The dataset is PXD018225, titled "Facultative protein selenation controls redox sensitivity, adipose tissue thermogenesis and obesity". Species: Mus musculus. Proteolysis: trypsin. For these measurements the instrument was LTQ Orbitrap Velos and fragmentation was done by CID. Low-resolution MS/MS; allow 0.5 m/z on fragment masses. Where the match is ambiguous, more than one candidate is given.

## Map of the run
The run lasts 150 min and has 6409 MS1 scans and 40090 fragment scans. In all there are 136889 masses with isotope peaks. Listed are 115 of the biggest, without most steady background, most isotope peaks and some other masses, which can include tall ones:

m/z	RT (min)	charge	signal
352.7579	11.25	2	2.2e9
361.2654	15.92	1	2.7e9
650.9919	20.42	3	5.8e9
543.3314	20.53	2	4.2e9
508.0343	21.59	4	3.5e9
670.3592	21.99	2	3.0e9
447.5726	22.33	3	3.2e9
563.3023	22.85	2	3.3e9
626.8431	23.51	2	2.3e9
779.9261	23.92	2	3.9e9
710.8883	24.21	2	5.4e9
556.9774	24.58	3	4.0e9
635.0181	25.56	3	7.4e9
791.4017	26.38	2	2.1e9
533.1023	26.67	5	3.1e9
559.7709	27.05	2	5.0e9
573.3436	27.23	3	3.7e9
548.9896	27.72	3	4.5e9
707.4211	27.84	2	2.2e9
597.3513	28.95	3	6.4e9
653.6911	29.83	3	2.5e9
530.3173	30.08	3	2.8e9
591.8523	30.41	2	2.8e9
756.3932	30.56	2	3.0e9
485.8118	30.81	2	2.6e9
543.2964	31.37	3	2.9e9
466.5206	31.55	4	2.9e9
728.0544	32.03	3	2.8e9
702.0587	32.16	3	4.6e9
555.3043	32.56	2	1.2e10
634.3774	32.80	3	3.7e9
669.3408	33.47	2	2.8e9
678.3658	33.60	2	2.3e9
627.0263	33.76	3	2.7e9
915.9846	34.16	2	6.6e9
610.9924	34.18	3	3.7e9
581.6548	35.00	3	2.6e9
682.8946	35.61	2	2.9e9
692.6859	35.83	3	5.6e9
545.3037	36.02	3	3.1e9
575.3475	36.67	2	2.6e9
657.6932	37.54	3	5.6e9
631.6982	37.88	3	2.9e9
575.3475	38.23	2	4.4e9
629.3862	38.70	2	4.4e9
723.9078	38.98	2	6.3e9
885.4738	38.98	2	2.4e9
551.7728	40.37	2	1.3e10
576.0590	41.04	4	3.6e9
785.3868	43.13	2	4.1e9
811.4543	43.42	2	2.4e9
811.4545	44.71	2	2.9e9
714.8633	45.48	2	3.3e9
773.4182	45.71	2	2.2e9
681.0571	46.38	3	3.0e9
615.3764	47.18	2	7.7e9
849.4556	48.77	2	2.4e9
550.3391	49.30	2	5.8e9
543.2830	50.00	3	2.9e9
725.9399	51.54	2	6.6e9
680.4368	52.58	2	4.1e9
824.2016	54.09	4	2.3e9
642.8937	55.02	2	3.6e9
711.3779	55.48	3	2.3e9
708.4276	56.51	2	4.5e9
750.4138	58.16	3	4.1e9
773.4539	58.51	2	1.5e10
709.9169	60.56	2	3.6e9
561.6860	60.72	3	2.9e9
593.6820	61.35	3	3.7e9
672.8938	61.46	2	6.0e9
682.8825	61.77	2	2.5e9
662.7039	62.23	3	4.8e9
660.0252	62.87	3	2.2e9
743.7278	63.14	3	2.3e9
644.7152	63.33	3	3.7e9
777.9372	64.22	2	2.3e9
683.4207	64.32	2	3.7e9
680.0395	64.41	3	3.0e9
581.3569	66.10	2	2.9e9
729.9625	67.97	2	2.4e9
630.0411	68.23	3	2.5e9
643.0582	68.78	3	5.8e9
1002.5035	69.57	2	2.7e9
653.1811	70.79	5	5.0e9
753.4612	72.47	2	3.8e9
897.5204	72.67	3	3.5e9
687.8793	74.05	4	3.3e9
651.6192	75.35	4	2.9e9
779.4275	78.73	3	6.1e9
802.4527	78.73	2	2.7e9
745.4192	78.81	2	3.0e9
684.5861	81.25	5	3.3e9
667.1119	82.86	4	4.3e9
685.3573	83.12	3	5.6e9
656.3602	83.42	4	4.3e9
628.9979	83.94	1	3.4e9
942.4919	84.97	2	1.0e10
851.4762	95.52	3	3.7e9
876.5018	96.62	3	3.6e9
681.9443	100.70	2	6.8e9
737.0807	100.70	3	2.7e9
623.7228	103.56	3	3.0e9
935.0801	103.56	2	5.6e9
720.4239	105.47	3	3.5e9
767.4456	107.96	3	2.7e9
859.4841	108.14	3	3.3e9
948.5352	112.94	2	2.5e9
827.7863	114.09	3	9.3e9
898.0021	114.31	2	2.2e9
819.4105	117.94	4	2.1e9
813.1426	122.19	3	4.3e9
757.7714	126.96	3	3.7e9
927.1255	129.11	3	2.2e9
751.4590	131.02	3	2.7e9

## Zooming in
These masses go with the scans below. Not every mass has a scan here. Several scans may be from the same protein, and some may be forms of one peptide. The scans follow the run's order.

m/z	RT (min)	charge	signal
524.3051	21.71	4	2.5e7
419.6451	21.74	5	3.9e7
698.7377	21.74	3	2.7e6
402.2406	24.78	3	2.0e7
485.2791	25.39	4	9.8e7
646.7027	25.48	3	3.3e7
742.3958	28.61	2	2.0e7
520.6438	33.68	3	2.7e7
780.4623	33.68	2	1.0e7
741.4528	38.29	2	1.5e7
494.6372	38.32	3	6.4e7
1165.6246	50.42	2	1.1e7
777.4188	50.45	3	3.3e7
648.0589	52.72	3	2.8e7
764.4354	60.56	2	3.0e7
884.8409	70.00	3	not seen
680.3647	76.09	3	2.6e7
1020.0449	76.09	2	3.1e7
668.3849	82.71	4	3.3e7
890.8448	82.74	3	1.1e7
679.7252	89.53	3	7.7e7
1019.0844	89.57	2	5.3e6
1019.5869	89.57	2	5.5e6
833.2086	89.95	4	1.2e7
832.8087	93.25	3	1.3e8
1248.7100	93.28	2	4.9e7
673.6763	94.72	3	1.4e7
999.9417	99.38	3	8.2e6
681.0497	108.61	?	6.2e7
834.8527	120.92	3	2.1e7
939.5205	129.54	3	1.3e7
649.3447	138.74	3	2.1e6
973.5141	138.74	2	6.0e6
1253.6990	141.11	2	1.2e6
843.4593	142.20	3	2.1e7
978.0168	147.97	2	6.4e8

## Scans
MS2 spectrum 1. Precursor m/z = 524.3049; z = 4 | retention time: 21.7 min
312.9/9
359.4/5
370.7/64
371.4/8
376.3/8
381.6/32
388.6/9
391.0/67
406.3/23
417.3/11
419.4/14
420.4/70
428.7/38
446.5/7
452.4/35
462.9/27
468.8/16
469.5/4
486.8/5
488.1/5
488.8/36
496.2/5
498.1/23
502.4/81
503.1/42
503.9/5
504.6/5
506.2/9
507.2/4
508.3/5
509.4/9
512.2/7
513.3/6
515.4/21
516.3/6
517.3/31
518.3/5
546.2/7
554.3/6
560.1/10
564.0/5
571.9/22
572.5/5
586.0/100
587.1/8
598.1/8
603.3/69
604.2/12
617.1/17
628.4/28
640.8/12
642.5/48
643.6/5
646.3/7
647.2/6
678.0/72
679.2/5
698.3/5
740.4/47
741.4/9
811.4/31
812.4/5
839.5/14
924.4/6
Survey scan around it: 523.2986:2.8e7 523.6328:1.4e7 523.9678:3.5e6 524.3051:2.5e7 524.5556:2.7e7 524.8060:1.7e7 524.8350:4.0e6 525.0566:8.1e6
Labelled peaks:
370.7	b4++ or y7++
391.0	b8+++
406.3	y8++
417.3	y4+
419.4	y12+++
420.4	b5++
428.7	b9+++
452.4	y13+++ or b10+++
462.9	y9++
468.8	b6++
496.2	b2-H2O+
498.1	b11+++
517.3	b12+++ or b7++
546.2	y5+
560.1	b13+++
586.0	b8++
603.3	y6+
604.2	y6+ isotope
617.1	b15+++
628.4	y12++
640.8	b16+++
642.5	b9++
678.0	y13++ or b10++
740.4	y7+
741.4	y7+ isotope
811.4	y8+
812.4	y8+ isotope
839.5	b5+ or b13++
924.4	y9+
Suggested sequence: [TMT6plex]-RQLIVPPHLAHGENGAR 99%
From: Peptidyl-prolyl cis-trans isomerase FKBP10 (Fkbp10, Q61576)

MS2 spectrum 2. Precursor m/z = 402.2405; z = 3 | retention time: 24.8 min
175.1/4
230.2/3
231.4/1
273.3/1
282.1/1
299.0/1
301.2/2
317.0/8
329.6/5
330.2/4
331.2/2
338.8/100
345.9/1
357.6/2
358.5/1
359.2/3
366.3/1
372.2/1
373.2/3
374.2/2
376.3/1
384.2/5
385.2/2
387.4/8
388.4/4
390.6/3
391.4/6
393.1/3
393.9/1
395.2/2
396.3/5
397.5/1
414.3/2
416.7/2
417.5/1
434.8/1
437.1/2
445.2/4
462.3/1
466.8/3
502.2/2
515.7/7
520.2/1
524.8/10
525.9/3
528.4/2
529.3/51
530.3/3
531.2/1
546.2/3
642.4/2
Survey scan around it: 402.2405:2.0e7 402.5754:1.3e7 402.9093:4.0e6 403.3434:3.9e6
Labelled peaks:
175.1	y1+
301.2	b1+
338.8	y5++ or b4++
373.2	y3+
387.4	y6-H2O++
515.7	b7++
529.3	y4+ or b3+
Suggested sequence: [TMT6plex]-ALDFRTPR 90%
From: Mu-type opioid receptor (Oprm1, P42866)

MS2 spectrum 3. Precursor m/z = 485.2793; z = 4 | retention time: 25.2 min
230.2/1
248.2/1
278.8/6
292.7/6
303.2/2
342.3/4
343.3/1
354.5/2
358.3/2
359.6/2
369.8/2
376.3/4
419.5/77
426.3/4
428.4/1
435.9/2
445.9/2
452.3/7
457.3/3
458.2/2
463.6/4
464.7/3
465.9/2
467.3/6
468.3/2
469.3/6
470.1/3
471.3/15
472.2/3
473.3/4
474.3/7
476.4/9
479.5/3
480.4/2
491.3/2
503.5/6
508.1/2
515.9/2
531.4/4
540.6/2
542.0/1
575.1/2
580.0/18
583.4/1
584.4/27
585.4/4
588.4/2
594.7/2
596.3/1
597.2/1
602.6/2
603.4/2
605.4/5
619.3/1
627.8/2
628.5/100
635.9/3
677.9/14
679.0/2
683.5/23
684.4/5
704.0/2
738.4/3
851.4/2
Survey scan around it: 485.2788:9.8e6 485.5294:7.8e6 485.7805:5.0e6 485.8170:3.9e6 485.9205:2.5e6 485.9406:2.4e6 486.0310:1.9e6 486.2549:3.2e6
Labelled peaks:
419.5	y12+++
471.3	b2+
472.2	b2+ isotope
531.4	y10++
580.0	y11++
584.4	b3+
628.5	y12++
677.9	y13++
683.5	b4+
684.4	b4+ isotope
Suggested sequence: [TMT6plex]-QLIVPPHLAHGENGAR 98%
From: Peptidyl-prolyl cis-trans isomerase FKBP10 (Fkbp10, Q61576)

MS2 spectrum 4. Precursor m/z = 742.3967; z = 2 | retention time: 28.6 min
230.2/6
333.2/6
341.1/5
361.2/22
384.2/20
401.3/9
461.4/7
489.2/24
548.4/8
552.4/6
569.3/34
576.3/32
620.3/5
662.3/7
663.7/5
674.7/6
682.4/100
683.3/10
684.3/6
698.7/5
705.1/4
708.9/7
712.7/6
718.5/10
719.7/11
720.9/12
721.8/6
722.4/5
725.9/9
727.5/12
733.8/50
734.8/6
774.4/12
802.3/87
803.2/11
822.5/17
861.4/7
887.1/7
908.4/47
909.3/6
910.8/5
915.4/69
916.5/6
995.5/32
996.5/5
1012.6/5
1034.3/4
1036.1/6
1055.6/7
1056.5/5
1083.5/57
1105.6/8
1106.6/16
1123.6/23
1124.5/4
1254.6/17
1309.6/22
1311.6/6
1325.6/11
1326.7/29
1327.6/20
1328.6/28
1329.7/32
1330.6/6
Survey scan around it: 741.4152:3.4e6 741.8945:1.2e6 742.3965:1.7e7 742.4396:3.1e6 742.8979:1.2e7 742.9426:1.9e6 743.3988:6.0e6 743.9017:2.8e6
Labelled peaks:
333.2	a1+
361.2	b1+
384.2	y3-NH3+
401.3	y3+
461.4	a2+
489.2	b2+
548.4	a3+
569.3	y5+
576.3	b3+
682.4	y6+
683.3	y6+ isotope
733.8	precursor-H2O++
774.4	a5+
802.3	b5+
803.2	b5+ isotope
908.4	y8+
909.3	y8+ isotope
915.4	b6+
916.5	b6+ isotope
995.5	y9+
996.5	y9+ isotope
1012.6	b7+
1055.6	a8+
1083.5	b8+
1105.6	y10-H2O+
1106.6	y10-NH3+
1123.6	y10+
1124.5	y10+ isotope
1309.6	b10+
Suggested sequence: [TMT6plex]-MQSPELPAPER 99%
From: Protein scribble homolog (Scrib, Q80U72)

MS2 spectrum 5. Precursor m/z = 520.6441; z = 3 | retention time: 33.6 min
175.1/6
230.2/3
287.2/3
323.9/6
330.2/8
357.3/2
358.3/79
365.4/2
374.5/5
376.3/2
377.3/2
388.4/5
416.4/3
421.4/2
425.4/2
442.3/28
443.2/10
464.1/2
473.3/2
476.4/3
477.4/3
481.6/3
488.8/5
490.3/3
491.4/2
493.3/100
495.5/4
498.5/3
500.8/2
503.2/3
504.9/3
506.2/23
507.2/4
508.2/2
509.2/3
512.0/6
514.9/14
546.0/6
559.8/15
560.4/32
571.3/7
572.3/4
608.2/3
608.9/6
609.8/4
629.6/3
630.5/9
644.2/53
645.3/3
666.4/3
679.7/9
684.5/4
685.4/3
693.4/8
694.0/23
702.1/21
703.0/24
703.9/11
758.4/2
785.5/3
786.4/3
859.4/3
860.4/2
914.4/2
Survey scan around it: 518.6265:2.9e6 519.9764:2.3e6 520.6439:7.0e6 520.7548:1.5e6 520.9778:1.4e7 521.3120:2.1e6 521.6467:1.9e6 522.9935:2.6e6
Labelled peaks:
175.1	y1+
442.3	y4+
443.2	y4+ isotope
490.3	b2+
495.5	b6++
514.9	precursor-H2O+++
559.8	b7++
571.3	y5+
572.3	y5+ isotope
644.2	b9++
693.4	b10++
785.5	y7+
914.4	y8+
Suggested sequence: [TMT6plex]-LFRETIEPAVR 99%
From: Extended synaptotagmin-2 (Esyt2, Q3TZZ7)

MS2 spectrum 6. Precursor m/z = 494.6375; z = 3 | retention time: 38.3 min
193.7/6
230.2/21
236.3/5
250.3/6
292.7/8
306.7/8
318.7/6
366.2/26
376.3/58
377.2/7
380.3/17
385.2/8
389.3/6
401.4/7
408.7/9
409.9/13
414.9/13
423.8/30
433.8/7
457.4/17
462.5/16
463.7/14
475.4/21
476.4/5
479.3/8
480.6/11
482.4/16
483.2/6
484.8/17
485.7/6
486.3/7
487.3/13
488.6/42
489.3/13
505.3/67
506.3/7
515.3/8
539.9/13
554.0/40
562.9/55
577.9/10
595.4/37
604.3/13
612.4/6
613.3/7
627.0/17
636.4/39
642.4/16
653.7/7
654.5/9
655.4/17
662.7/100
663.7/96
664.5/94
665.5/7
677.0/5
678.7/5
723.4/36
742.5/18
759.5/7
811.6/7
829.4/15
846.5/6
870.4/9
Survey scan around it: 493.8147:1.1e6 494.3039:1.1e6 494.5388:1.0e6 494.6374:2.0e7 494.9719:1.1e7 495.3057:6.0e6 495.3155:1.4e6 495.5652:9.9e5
Labelled peaks:
193.7	b1++
250.3	b2++
306.7	b3++
318.7	y3++
376.3	y1+
377.2	y1+ isotope
380.3	b4++
414.9	b5-H2O++
423.8	b5++
482.4	b2-NH3+
483.2	b2-NH3+ isotope
487.3	y2-H2O+
488.6	precursor-H2O+++
489.3	b6++
505.3	y2+
506.3	y2+ isotope
554.0	b7++
595.4	b3-NH3+
612.4	b3+
636.4	y3+
723.4	y4+
759.5	b4+
846.5	b5+
870.4	y5+
Suggested sequence: [TMT6plex]-RLIFSMEK[TMT6plex] 99%
From: Protein odr-4 homolog (Odr4, Q4PJX1)

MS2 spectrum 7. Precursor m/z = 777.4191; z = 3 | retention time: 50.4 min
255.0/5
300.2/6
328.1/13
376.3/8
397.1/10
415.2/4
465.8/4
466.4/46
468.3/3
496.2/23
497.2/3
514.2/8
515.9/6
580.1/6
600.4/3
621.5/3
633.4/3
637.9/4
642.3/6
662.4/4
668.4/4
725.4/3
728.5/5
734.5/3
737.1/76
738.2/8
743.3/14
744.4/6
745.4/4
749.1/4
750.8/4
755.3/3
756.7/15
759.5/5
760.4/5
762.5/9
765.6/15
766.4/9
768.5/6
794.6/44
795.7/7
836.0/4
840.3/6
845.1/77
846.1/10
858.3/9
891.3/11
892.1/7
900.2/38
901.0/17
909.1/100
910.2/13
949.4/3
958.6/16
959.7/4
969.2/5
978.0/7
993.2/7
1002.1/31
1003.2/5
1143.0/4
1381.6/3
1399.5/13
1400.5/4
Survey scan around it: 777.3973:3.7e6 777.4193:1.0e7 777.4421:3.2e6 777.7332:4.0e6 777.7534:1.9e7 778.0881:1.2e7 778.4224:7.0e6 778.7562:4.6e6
Labelled peaks:
328.1	b2+
376.3	y1+
397.1	b3-H2O+
415.2	b3+
466.4	y4++
496.2	b4-H2O+
497.2	b4-H2O+ isotope
514.2	b4+
515.9	y5++
637.9	y7++
642.3	b5+
725.4	b6-H2O+
737.1	y9++
743.3	b6+
744.4	b6+ isotope
794.6	y10++
836.0	y11-H2O++
840.3	b7-H2O+
845.1	y11++
858.3	b7+
900.2	y12-H2O++
909.1	y12++
958.6	y13++
978.0	b15++
1002.1	y14++
1381.6	b12-H2O+
1399.5	b12+
1400.5	b12+ isotope
Suggested sequence: C[Nethylmaleimide]VSVQTDPTDEVPTK[TMT6plex]K[TMT6plex] 99%
From: Protein SON (Son, Q9QX47)

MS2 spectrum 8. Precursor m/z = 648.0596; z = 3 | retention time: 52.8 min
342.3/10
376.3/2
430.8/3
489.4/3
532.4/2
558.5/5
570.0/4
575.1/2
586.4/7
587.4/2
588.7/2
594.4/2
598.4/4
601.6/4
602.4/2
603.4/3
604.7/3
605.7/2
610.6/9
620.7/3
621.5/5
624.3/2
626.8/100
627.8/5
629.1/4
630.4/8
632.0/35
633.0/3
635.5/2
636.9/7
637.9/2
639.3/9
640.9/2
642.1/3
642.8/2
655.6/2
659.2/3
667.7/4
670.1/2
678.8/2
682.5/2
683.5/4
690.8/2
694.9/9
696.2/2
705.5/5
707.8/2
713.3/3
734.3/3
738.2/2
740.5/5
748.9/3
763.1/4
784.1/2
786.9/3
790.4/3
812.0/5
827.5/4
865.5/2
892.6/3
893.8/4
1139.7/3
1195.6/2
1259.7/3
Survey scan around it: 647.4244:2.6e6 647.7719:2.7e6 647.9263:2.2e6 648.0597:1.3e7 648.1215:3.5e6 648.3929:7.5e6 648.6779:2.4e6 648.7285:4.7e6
Labelled peaks:
342.3	y4++
376.3	y1+
489.4	y2+
558.5	b7++
586.4	y3+
587.4	y3+ isotope
610.6	b3-H2O+
630.4	b9++
678.8	b10++
683.5	y4+
740.5	y5+
784.1	b12++
827.5	y6+
1259.7	b9+
Suggested sequence: [TMT6plex]-LREM[Oxidation]LNISGPPLK[TMT6plex] 99%
From: Cytosol aminopeptidase (Lap3, Q9CPY7)

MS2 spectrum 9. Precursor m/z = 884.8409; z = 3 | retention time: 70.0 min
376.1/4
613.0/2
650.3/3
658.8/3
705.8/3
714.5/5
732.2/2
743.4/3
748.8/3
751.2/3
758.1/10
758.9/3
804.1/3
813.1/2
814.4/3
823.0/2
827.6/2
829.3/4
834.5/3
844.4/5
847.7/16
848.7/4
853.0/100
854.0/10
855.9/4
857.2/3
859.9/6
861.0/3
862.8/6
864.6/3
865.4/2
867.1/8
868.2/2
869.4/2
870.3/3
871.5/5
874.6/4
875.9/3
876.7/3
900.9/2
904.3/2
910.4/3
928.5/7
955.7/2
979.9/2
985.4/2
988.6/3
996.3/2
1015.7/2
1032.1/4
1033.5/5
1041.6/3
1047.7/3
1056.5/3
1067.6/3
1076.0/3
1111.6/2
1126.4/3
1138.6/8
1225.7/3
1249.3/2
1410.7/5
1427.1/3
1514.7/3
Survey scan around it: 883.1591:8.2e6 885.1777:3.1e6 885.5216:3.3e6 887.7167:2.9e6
Labelled peaks:
650.3	b10++
714.5	b11++
743.4	y6+
758.1	b12++
813.1	y15++
871.5	y7+
928.5	y8+
1041.6	y9+
1111.6	b8-H2O+
1138.6	y10+
1225.7	y11+
Suggested sequence: [TMT6plex]-RQLENGTTLGQSPLGQIQLTIR 99%
From: Extended synaptotagmin-2 (Esyt2, Q3TZZ7)

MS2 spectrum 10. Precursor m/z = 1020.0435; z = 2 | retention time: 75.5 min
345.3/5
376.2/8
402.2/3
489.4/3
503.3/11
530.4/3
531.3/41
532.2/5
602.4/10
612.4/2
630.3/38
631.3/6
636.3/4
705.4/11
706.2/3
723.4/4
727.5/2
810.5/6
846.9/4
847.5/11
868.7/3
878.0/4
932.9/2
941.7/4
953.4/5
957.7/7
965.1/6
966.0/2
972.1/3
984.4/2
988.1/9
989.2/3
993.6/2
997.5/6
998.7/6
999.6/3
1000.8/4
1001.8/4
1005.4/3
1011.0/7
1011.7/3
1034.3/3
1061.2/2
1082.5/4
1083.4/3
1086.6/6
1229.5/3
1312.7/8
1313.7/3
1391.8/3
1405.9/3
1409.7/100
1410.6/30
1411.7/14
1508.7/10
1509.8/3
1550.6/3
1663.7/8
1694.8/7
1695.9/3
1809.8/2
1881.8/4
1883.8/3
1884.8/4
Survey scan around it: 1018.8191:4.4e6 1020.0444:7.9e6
Labelled peaks:
345.3	b1+
376.2	y1+
402.2	b2+
489.4	y2+
503.3	a3+
531.3	b3+
532.2	b3+ isotope
602.4	a4+
612.4	b4-H2O+
630.3	b4+
631.3	b4+ isotope
636.3	y3+
705.4	y10++ or y4-H2O+
723.4	y4+
727.5	b5+
810.5	y5+
953.4	b7+
957.7	y6+
1011.0	precursor-H2O++
1082.5	b8+
1083.4	b8+ isotope
1086.6	y7+
1229.5	b9+
1312.7	y9+
1313.7	y9+ isotope
1391.8	y10-H2O+
1409.7	y10+
1410.6	y10+ isotope
1508.7	y11+
1509.8	y11+ isotope
1550.6	b12+
1663.7	b13+
Suggested sequence: [TMT6plex]-DGEVPPEEFSSFIK[TMT6plex] 99%
From: Peptidyl-prolyl cis-trans isomerase FKBP10 (Fkbp10, Q61576)

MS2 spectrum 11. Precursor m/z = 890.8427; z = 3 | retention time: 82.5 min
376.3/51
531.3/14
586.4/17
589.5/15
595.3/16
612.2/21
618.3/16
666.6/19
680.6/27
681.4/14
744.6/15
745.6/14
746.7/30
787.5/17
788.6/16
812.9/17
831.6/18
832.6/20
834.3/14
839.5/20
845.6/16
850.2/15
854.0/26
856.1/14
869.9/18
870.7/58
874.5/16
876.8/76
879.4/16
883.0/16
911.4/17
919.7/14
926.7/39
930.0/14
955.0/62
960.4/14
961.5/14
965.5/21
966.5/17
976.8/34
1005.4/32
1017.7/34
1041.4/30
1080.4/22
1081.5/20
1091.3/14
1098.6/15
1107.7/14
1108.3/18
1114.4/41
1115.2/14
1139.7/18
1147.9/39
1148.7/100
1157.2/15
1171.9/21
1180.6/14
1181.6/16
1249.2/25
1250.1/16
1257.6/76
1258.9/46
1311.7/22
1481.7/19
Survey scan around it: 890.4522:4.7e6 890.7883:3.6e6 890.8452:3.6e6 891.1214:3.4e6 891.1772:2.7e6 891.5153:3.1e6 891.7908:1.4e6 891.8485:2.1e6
Labelled peaks:
376.3	y1+
618.3	b10-H2O++
911.4	b6+
1041.4	b15++
1114.4	y16++
1147.9	b17++
1171.9	y17++
1481.7	b12+
Suggested sequence: [TMT6plex]-VDGHSWALSAIDELK[TMT6plex]VDK[TMT6plex] 95%
From: Nuclear pore complex protein Nup155 (Nup155, Q99P88)

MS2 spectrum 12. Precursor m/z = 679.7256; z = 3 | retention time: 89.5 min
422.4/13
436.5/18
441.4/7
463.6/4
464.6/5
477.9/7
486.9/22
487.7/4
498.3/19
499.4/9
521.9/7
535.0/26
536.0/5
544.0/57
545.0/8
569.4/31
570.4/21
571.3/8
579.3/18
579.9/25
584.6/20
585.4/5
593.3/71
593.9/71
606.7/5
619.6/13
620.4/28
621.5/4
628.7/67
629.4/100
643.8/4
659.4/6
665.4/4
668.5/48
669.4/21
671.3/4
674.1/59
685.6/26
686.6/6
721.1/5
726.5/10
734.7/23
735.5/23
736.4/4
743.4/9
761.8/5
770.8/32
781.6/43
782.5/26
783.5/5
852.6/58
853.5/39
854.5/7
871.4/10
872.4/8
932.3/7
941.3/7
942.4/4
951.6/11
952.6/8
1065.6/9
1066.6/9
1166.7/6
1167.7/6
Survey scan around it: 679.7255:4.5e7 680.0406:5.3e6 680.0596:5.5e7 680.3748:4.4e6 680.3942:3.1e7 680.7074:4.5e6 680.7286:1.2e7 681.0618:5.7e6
Labelled peaks:
436.5	b4++
486.9	b5++
498.3	y4+
544.0	b6++
569.4	y5+
593.3	a2+ or b7++
628.7	b8++
668.5	y6+
669.4	y6+ isotope
674.1	precursor-H2O+++
685.6	b9++
770.8	b11++
781.6	y7+
782.5	y7+ isotope
852.6	y8+
853.5	y8+ isotope
871.4	b4+
932.3	b14++
951.6	y9+
952.6	y9+ isotope
1065.6	y10+
1166.7	y11+
Suggested sequence: [TMT6plex]-C[Nethylmaleimide]YLHTNVALVAPLLR 99%
From: Vam6/Vps39-like protein (Vps39, Q8R5L3)

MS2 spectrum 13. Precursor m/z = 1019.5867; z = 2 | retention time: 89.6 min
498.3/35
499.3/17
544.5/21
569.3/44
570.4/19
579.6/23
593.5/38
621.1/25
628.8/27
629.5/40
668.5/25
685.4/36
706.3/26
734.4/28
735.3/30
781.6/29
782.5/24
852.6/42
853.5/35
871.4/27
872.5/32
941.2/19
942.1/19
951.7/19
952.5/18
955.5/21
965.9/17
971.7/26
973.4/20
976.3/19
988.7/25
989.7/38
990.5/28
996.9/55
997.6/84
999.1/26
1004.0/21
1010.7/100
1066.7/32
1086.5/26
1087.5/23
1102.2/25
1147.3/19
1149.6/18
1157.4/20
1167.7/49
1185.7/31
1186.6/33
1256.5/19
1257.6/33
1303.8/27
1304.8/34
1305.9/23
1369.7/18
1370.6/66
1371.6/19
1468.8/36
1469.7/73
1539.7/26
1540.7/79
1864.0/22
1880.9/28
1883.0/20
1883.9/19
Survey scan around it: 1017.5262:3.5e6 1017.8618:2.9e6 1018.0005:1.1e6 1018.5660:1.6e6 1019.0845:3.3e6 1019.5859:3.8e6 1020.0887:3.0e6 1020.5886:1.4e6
Against scan 12, this peptide measures about 1.00 Da heavier. Shared peaks include that scan's b4+, y4+, y5+, y6+, y7+, y8+ and y9+.
Labelled peaks:
498.3	y4+
569.3	y5+
570.4	y5+ isotope
629.5	b8++
668.5	y6+
706.3	a3+
734.4	b3+
735.3	b10++
781.6	y7+
852.6	y8+
871.4	b4+
951.7	y9+
955.5	b5-NH3+
1010.7	precursor-H2O++
1066.7	y10+
1087.5	b6+
1167.7	y11+
1186.6	b7+
1257.6	b8+
1304.8	y12+
1305.9	y12+ isotope
1370.6	b9+
1371.6	b9+ isotope
1469.7	b10+
1540.7	b11+
1864.0	b14+
Suggested sequence: [TMT6plex]-C[Nethylmaleimide]YLHTN[Deamidated]VALVAPLLR 55%; [TMT6plex]-C[Nethylmaleimide]YLHTNVALVAPLLR via the M+1 peak 35%
The 1 Da shift has two readings: isotope or deamidation.
From: Vam6/Vps39-like protein (Vps39, Q8R5L3)

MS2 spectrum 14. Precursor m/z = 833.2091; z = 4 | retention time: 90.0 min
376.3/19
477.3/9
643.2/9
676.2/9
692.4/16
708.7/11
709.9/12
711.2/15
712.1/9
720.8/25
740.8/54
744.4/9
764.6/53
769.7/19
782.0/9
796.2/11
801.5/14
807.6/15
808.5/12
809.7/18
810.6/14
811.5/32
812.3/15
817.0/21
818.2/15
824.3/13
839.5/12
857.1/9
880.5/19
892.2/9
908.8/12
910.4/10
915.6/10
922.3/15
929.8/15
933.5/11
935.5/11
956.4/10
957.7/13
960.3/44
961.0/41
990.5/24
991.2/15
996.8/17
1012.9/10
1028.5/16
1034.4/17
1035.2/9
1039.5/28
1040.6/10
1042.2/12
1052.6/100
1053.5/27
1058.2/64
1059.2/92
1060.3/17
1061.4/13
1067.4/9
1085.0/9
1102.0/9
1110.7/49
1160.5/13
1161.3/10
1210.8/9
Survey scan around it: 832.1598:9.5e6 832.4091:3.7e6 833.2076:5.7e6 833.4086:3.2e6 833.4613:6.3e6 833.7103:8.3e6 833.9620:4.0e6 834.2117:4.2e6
Labelled peaks:
692.4	b4+
740.8	y15+++
764.6	y16+++
811.5	a5+
839.5	b5+
892.2	b12++
910.4	b6+
1039.5	b7+
1040.6	b7+ isotope
1052.6	b22+++
1110.7	b8+ or y15++
1210.8	y17++
Suggested sequence: [TMT6plex]-ESVFFAEAPFK[TMT6plex]AEISSIQENK[TMT6plex]DR 99%
From: Ankycorbin (Rai14, Q9EP71)

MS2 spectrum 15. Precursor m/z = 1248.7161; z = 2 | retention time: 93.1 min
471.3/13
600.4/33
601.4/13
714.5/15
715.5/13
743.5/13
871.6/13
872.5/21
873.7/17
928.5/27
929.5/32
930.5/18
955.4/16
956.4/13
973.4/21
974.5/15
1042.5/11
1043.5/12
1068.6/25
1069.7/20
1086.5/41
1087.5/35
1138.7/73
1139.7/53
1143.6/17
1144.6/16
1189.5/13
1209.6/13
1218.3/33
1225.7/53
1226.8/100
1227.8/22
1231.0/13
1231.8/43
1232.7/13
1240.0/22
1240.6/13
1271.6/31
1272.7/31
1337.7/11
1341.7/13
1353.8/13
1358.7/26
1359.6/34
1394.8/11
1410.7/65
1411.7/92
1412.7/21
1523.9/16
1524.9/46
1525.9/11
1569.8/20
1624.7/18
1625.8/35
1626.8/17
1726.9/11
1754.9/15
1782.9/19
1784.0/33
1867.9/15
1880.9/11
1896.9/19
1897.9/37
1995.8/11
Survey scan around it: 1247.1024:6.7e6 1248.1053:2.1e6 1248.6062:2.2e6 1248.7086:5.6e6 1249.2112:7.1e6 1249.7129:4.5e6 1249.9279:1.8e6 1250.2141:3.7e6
Relative to scan 9, this peptide measures about 156.08 Da lighter. Shared peaks include scan 9's y6+, y7+, y8+, y10+ and y11+.
Labelled peaks:
471.3	b2+
600.4	b3+
601.4	b3+ isotope
714.5	b4+
743.5	y6+
871.6	y7+
872.5	b6+
928.5	y8+
955.4	b7-H2O+
973.4	b7+
974.5	b7+ isotope
1068.6	b8-H2O+
1069.7	b8-H2O+ isotope
1086.5	b8+
1087.5	b8+ isotope
1138.7	y10+
1139.7	y10+ isotope
1143.6	b9+
1225.7	y11+
1240.0	precursor-H2O++
1240.6	precursor-NH3++
1271.6	b10+
1272.7	b10+ isotope
1341.7	b11-NH3+
1353.8	y12+
1358.7	b11+
1410.7	y13+
1523.9	y14+
1625.8	b14+
1626.8	b14+ isotope
1782.9	y17+
1896.9	y18+
Suggested sequence: [TMT6plex]-QLENGTTLGQSPLGQIQLTIR 90%
From: Extended synaptotagmin-2 (Esyt2, Q3TZZ7)

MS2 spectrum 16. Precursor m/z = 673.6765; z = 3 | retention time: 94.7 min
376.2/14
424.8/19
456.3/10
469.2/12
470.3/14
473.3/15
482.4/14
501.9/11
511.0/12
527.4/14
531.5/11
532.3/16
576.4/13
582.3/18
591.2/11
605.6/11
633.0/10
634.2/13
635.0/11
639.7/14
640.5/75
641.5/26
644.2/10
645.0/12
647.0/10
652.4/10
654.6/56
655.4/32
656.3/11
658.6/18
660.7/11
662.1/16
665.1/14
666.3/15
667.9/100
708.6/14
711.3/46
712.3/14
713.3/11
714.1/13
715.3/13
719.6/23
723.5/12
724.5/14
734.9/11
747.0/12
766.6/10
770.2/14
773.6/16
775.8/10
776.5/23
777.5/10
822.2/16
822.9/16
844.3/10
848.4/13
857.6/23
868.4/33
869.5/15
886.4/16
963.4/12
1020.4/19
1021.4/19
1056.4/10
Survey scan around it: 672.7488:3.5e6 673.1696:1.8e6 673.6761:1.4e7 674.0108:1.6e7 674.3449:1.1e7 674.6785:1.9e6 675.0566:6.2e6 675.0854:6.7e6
Labelled peaks:
456.3	b2+
469.2	y3+
482.4	y7++
511.0	y8++
527.4	b3+
576.4	y9++
582.3	y4+
640.5	b4+
641.5	b4+ isotope
654.6	b9++
667.9	precursor-H2O+++
711.3	y5+
712.3	y5+ isotope
747.0	y11++
775.8	b11++
848.4	y6+
857.6	b12++
868.4	b5+
869.5	b5+ isotope
963.4	y7+
1020.4	y8+
Suggested sequence: [TMT6plex]-ILALC[Nethylmaleimide]MGN[Deamidated]HELYMR 99%
From: Moesin (Msn, P26041) (or a close relative)

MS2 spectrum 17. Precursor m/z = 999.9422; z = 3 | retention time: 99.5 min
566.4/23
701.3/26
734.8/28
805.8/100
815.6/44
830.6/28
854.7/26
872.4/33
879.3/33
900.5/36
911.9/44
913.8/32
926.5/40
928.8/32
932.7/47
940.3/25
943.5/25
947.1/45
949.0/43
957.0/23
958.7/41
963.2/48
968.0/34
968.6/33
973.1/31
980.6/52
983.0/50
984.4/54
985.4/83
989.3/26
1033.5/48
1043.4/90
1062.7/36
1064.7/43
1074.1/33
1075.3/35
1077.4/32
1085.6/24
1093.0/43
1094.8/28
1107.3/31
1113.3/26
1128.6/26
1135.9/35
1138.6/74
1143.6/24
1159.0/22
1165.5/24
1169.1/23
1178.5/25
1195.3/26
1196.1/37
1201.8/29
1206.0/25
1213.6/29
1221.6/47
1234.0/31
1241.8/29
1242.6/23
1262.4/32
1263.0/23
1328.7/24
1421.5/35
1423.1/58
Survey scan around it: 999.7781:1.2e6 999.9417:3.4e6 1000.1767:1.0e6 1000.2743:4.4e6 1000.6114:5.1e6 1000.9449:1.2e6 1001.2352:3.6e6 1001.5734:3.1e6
Labelled peaks:
701.3	b5+
805.8	y10++
879.3	y11++
913.8	b7+
926.5	b15++
928.8	y12++
1043.4	y14++
1093.0	y15++
1221.6	y18++
1241.8	b10+
1242.6	b10+ isotope
1263.0	y7+ or y19-H2O++
1328.7	y20++
Suggested sequence: [TMT6plex]-LLTSGIVTQVFPLHDTEALK[TMT6plex]K[TMT6plex] 99%
From: Anoctamin-10 (Ano10, Q8BH79)

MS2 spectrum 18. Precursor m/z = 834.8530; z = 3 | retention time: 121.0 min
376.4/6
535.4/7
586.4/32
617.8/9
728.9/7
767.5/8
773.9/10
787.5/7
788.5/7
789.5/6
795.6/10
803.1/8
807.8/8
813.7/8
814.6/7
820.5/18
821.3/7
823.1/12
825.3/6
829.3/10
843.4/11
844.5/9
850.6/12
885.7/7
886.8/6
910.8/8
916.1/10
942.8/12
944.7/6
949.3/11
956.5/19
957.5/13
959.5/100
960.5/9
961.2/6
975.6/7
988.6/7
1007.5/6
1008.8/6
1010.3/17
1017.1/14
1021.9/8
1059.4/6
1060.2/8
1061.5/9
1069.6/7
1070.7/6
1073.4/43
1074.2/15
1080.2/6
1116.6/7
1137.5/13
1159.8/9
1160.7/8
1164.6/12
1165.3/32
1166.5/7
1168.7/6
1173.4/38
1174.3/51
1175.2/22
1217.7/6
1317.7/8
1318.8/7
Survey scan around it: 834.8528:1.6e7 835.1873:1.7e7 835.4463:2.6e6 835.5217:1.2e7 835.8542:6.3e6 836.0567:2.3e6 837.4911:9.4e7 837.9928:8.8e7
Labelled peaks:
586.4	b3+
617.8	y11++
773.9	y14++
843.4	b6+
850.6	y7-NH3+
916.1	y17++
956.5	b7+
957.5	b7+ isotope
959.5	y18++
1010.3	b17++
1069.6	b8+
1073.4	y20++
1159.8	y10-NH3+
1160.7	y10-NH3+ isotope
1164.6	b20++
1168.7	b9+
1317.7	y12-NH3+
1318.8	y12-NH3+ isotope
Suggested sequence: [TMT6plex]-QLDSGLLLVTGPLVINRVPLR 99%
From: Large ribosomal subunit protein eL6 (Rpl6, P47911)

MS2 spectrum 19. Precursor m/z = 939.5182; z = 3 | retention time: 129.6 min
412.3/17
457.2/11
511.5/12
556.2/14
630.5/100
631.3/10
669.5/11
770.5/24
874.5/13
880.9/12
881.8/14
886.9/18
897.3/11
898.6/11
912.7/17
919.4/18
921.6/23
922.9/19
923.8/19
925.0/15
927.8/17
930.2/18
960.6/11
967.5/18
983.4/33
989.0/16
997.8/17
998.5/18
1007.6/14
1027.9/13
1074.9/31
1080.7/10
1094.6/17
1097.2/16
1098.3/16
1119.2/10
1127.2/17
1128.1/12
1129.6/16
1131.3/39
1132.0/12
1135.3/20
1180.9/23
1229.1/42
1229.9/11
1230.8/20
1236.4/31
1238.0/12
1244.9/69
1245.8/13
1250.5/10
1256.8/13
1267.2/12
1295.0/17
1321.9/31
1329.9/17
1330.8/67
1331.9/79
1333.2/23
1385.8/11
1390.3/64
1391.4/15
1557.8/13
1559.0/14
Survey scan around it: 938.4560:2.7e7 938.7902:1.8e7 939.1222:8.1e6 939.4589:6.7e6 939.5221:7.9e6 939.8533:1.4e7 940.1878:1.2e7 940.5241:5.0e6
Labelled peaks:
457.2	b2+
630.5	y10++
669.5	b4+
770.5	b5+
898.6	b7+
967.5	b8-H2O+
989.0	y18++
998.5	y8-NH3+
1074.9	y20++
1080.7	b9-H2O+
1129.6	b20++
1131.3	y21++
1180.9	y22++
1229.9	b10+
1244.9	y23++
1321.9	b23++
1385.8	b12+
1557.8	b14+
1559.0	b14+ isotope
Suggested sequence: [TMT6plex]-VQVLTAGSLMGVGDMISQQLVERR 99%
From: Mitochondrial inner membrane protein Mpv17 (Mpv17, P19258)

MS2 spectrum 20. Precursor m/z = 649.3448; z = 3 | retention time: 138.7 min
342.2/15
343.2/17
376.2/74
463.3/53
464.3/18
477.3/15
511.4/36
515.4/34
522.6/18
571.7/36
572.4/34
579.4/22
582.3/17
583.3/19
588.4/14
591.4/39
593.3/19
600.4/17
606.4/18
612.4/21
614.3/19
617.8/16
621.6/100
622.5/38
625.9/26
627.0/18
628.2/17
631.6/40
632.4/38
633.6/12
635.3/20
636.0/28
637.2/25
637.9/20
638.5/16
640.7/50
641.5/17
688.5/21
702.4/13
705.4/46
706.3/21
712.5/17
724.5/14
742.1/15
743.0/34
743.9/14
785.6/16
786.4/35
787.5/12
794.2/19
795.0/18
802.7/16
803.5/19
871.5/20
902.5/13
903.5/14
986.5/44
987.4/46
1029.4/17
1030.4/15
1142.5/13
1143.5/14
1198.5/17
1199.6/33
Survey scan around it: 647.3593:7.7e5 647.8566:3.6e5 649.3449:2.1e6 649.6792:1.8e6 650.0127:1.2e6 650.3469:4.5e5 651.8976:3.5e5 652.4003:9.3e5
Labelled peaks:
342.2	b2+
376.2	y1+
463.3	y2+
464.3	y2+ isotope
515.4	b8++
571.7	b9++
591.4	y3+
612.4	b10-H2O++
621.6	b10++
688.5	y4-NH3+
705.4	y4+
706.3	y4+ isotope
1029.4	b8+
1142.5	b9+
Suggested sequence: C[Nethylmaleimide]ITDTLQELVNQSK[TMT6plex] 99%
From: Nuclear pore complex protein Nup155 (Nup155, Q99P88)

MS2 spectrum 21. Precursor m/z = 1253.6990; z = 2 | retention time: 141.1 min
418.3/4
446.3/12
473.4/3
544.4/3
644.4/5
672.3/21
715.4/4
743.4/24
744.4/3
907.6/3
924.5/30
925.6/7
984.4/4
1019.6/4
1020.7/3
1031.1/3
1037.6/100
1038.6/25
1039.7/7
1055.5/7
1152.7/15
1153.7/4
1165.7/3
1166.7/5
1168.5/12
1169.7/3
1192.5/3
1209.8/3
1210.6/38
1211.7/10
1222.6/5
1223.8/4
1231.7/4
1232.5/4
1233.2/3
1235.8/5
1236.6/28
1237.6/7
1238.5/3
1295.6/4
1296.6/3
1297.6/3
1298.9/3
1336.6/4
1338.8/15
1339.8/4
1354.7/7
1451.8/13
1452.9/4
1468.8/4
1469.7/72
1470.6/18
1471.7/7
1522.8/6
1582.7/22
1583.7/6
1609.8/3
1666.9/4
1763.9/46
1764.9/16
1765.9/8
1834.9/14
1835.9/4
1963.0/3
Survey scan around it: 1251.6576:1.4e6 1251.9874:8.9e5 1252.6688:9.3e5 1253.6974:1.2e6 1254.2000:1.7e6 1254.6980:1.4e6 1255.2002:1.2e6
Labelled peaks:
418.3	a2+
446.3	b2+
544.4	y5+
644.4	a4+
672.3	b4+
715.4	a5+
743.4	b5+
744.4	b5+ isotope
907.6	y9-NH3+
924.5	y9+
925.6	y9+ isotope
984.4	b8+
1019.6	y10-H2O+
1031.1	y21++
1037.6	y10+
1038.6	y10+ isotope
1055.5	b9+
1152.7	y11+
1153.7	y11+ isotope
1168.5	b10+
1169.7	b10+ isotope
1336.6	b12-H2O+
1338.8	y13+
1339.8	y13+ isotope
1354.7	b12+
1451.8	y14+
1452.9	y14+ isotope
1469.7	b13+
1470.6	b13+ isotope
1522.8	y15+
1582.7	b14+
1583.7	b14+ isotope
1609.8	y16+
1666.9	y17+
1763.9	y18+
1764.9	y18+ isotope
1834.9	y19+
1835.9	y19+ isotope
1963.0	b18+
Suggested sequence: [TMT6plex]-SEPEAPGSALSVDLPGLLGQLAR 99%
From: Extended synaptotagmin-2 (Esyt2, Q3TZZ7)

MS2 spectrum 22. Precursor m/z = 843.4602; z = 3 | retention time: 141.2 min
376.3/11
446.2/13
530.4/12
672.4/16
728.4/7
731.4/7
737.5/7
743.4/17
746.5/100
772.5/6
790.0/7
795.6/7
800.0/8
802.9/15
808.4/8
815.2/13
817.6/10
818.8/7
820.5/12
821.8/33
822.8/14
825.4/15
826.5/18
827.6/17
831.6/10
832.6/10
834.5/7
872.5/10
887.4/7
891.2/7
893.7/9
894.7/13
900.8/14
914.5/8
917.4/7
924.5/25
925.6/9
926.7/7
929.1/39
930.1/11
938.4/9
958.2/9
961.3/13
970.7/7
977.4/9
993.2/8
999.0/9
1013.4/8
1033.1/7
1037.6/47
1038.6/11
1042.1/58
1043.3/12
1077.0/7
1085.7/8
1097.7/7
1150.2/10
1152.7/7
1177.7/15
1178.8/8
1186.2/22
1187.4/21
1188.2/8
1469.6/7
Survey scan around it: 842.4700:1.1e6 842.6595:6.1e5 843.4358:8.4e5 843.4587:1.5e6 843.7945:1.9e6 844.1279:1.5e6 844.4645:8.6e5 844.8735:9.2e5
Labelled peaks: none made
Suggested sequence: unassigned

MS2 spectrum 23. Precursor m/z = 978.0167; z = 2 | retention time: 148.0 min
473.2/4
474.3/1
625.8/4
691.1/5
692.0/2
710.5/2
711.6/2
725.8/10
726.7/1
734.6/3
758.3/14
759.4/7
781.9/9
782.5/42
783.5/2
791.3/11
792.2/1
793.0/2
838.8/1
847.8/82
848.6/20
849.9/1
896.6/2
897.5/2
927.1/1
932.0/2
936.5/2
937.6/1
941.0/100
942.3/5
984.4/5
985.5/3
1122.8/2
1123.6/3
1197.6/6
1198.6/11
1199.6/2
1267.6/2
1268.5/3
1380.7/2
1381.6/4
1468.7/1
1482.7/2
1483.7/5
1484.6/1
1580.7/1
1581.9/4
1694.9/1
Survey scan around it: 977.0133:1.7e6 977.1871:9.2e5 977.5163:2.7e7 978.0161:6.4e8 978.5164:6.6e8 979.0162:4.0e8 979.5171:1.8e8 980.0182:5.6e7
Labelled peaks:
473.2	b3+
474.3	b3+ isotope
758.3	b6+
759.4	b6+ isotope
984.4	b8+
985.5	b8+ isotope
1197.6	y11+
1267.6	b11+
1380.7	b12+
1580.7	b14+
Suggested sequence: [TMT6plex]-GADPGMPEPSVLSLLWG 90%
From: Mitochondrial import receptor subunit TOM7 homolog (Tomm7, Q9D173)

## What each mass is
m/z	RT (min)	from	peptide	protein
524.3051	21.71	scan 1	[TMT6plex]-RQLIVPPHLAHGENGAR	Fkbp10
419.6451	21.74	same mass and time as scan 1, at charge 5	[TMT6plex]-RQLIVPPHLAHGENGAR	Fkbp10
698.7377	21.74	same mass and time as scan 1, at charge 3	[TMT6plex]-RQLIVPPHLAHGENGAR	Fkbp10
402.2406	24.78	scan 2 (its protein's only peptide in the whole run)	[TMT6plex]-ALDFRTPR	Oprm1 (rests on one peptide)
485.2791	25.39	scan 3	[TMT6plex]-QLIVPPHLAHGENGAR	Fkbp10
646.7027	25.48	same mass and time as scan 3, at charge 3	[TMT6plex]-QLIVPPHLAHGENGAR	Fkbp10
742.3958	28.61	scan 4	[TMT6plex]-MQSPELPAPER	Scrib
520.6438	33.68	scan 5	[TMT6plex]-LFRETIEPAVR	Esyt2
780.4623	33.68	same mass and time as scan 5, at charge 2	[TMT6plex]-LFRETIEPAVR	Esyt2
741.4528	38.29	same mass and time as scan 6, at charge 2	[TMT6plex]-RLIFSMEK[TMT6plex]	Odr4
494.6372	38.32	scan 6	[TMT6plex]-RLIFSMEK[TMT6plex]	Odr4
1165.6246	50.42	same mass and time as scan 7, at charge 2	C[Nethylmaleimide]VSVQTDPTDEVPTK[TMT6plex]K[TMT6plex]	Son
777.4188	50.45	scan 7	C[Nethylmaleimide]VSVQTDPTDEVPTK[TMT6plex]K[TMT6plex]	Son
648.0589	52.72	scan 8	[TMT6plex]-LREM[Oxidation]LNISGPPLK[TMT6plex]	Lap3
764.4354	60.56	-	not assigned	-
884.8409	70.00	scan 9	[TMT6plex]-RQLENGTTLGQSPLGQIQLTIR	Esyt2
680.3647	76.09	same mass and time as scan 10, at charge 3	[TMT6plex]-DGEVPPEEFSSFIK[TMT6plex]	Fkbp10
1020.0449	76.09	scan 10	[TMT6plex]-DGEVPPEEFSSFIK[TMT6plex]	Fkbp10
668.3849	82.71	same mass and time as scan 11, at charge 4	[TMT6plex]-VDGHSWALSAIDELK[TMT6plex]VDK[TMT6plex]	Nup155
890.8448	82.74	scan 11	[TMT6plex]-VDGHSWALSAIDELK[TMT6plex]VDK[TMT6plex]	Nup155
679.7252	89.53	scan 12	[TMT6plex]-C[Nethylmaleimide]YLHTNVALVAPLLR	Vps39
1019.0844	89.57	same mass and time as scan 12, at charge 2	[TMT6plex]-C[Nethylmaleimide]YLHTNVALVAPLLR	Vps39
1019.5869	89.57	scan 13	[TMT6plex]-C[Nethylmaleimide]YLHTN[Deamidated]VALVAPLLR (uncertain)	Vps39
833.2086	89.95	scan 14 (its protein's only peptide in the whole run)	[TMT6plex]-ESVFFAEAPFK[TMT6plex]AEISSIQENK[TMT6plex]DR	Rai14 (rests on one peptide)
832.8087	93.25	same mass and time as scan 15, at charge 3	[TMT6plex]-QLENGTTLGQSPLGQIQLTIR	Esyt2
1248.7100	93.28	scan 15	[TMT6plex]-QLENGTTLGQSPLGQIQLTIR	Esyt2
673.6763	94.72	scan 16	[TMT6plex]-ILALC[Nethylmaleimide]MGN[Deamidated]HELYMR	Msn (or a close relative)
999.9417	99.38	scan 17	[TMT6plex]-LLTSGIVTQVFPLHDTEALK[TMT6plex]K[TMT6plex]	Ano10
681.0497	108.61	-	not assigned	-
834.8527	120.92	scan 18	[TMT6plex]-QLDSGLLLVTGPLVINRVPLR	Rpl6
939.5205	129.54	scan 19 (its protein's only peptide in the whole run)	[TMT6plex]-VQVLTAGSLMGVGDMISQQLVERR	Mpv17 (rests on one peptide)
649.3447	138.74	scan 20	C[Nethylmaleimide]ITDTLQELVNQSK[TMT6plex]	Nup155
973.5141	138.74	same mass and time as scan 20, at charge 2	C[Nethylmaleimide]ITDTLQELVNQSK[TMT6plex]	Nup155
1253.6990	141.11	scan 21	[TMT6plex]-SEPEAPGSALSVDLPGLLGQLAR	Esyt2
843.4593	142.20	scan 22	not assigned	-
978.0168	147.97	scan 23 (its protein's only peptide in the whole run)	[TMT6plex]-GADPGMPEPSVLSLLWG	Tomm7 (rests on one peptide)

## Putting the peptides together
- Scans 1, 3 and 10: 3 peptides of Peptidyl-prolyl cis-trans isomerase FKBP10 (Fkbp10, Q61576). These scans cover residues 451-467 and 513-526 of its 581 residues.
- Scans 5, 9, 15 and 21: 4 peptides of Extended synaptotagmin-2 (Esyt2, Q3TZZ7). These scans cover residues 20-42, 140-150 and 698-719 of its 845 residues.
- Scans 11 and 20: 2 peptides of Nuclear pore complex protein Nup155 (Nup155, Q99P88). These scans cover residues 454-471 and 974-987 of its 1391 residues.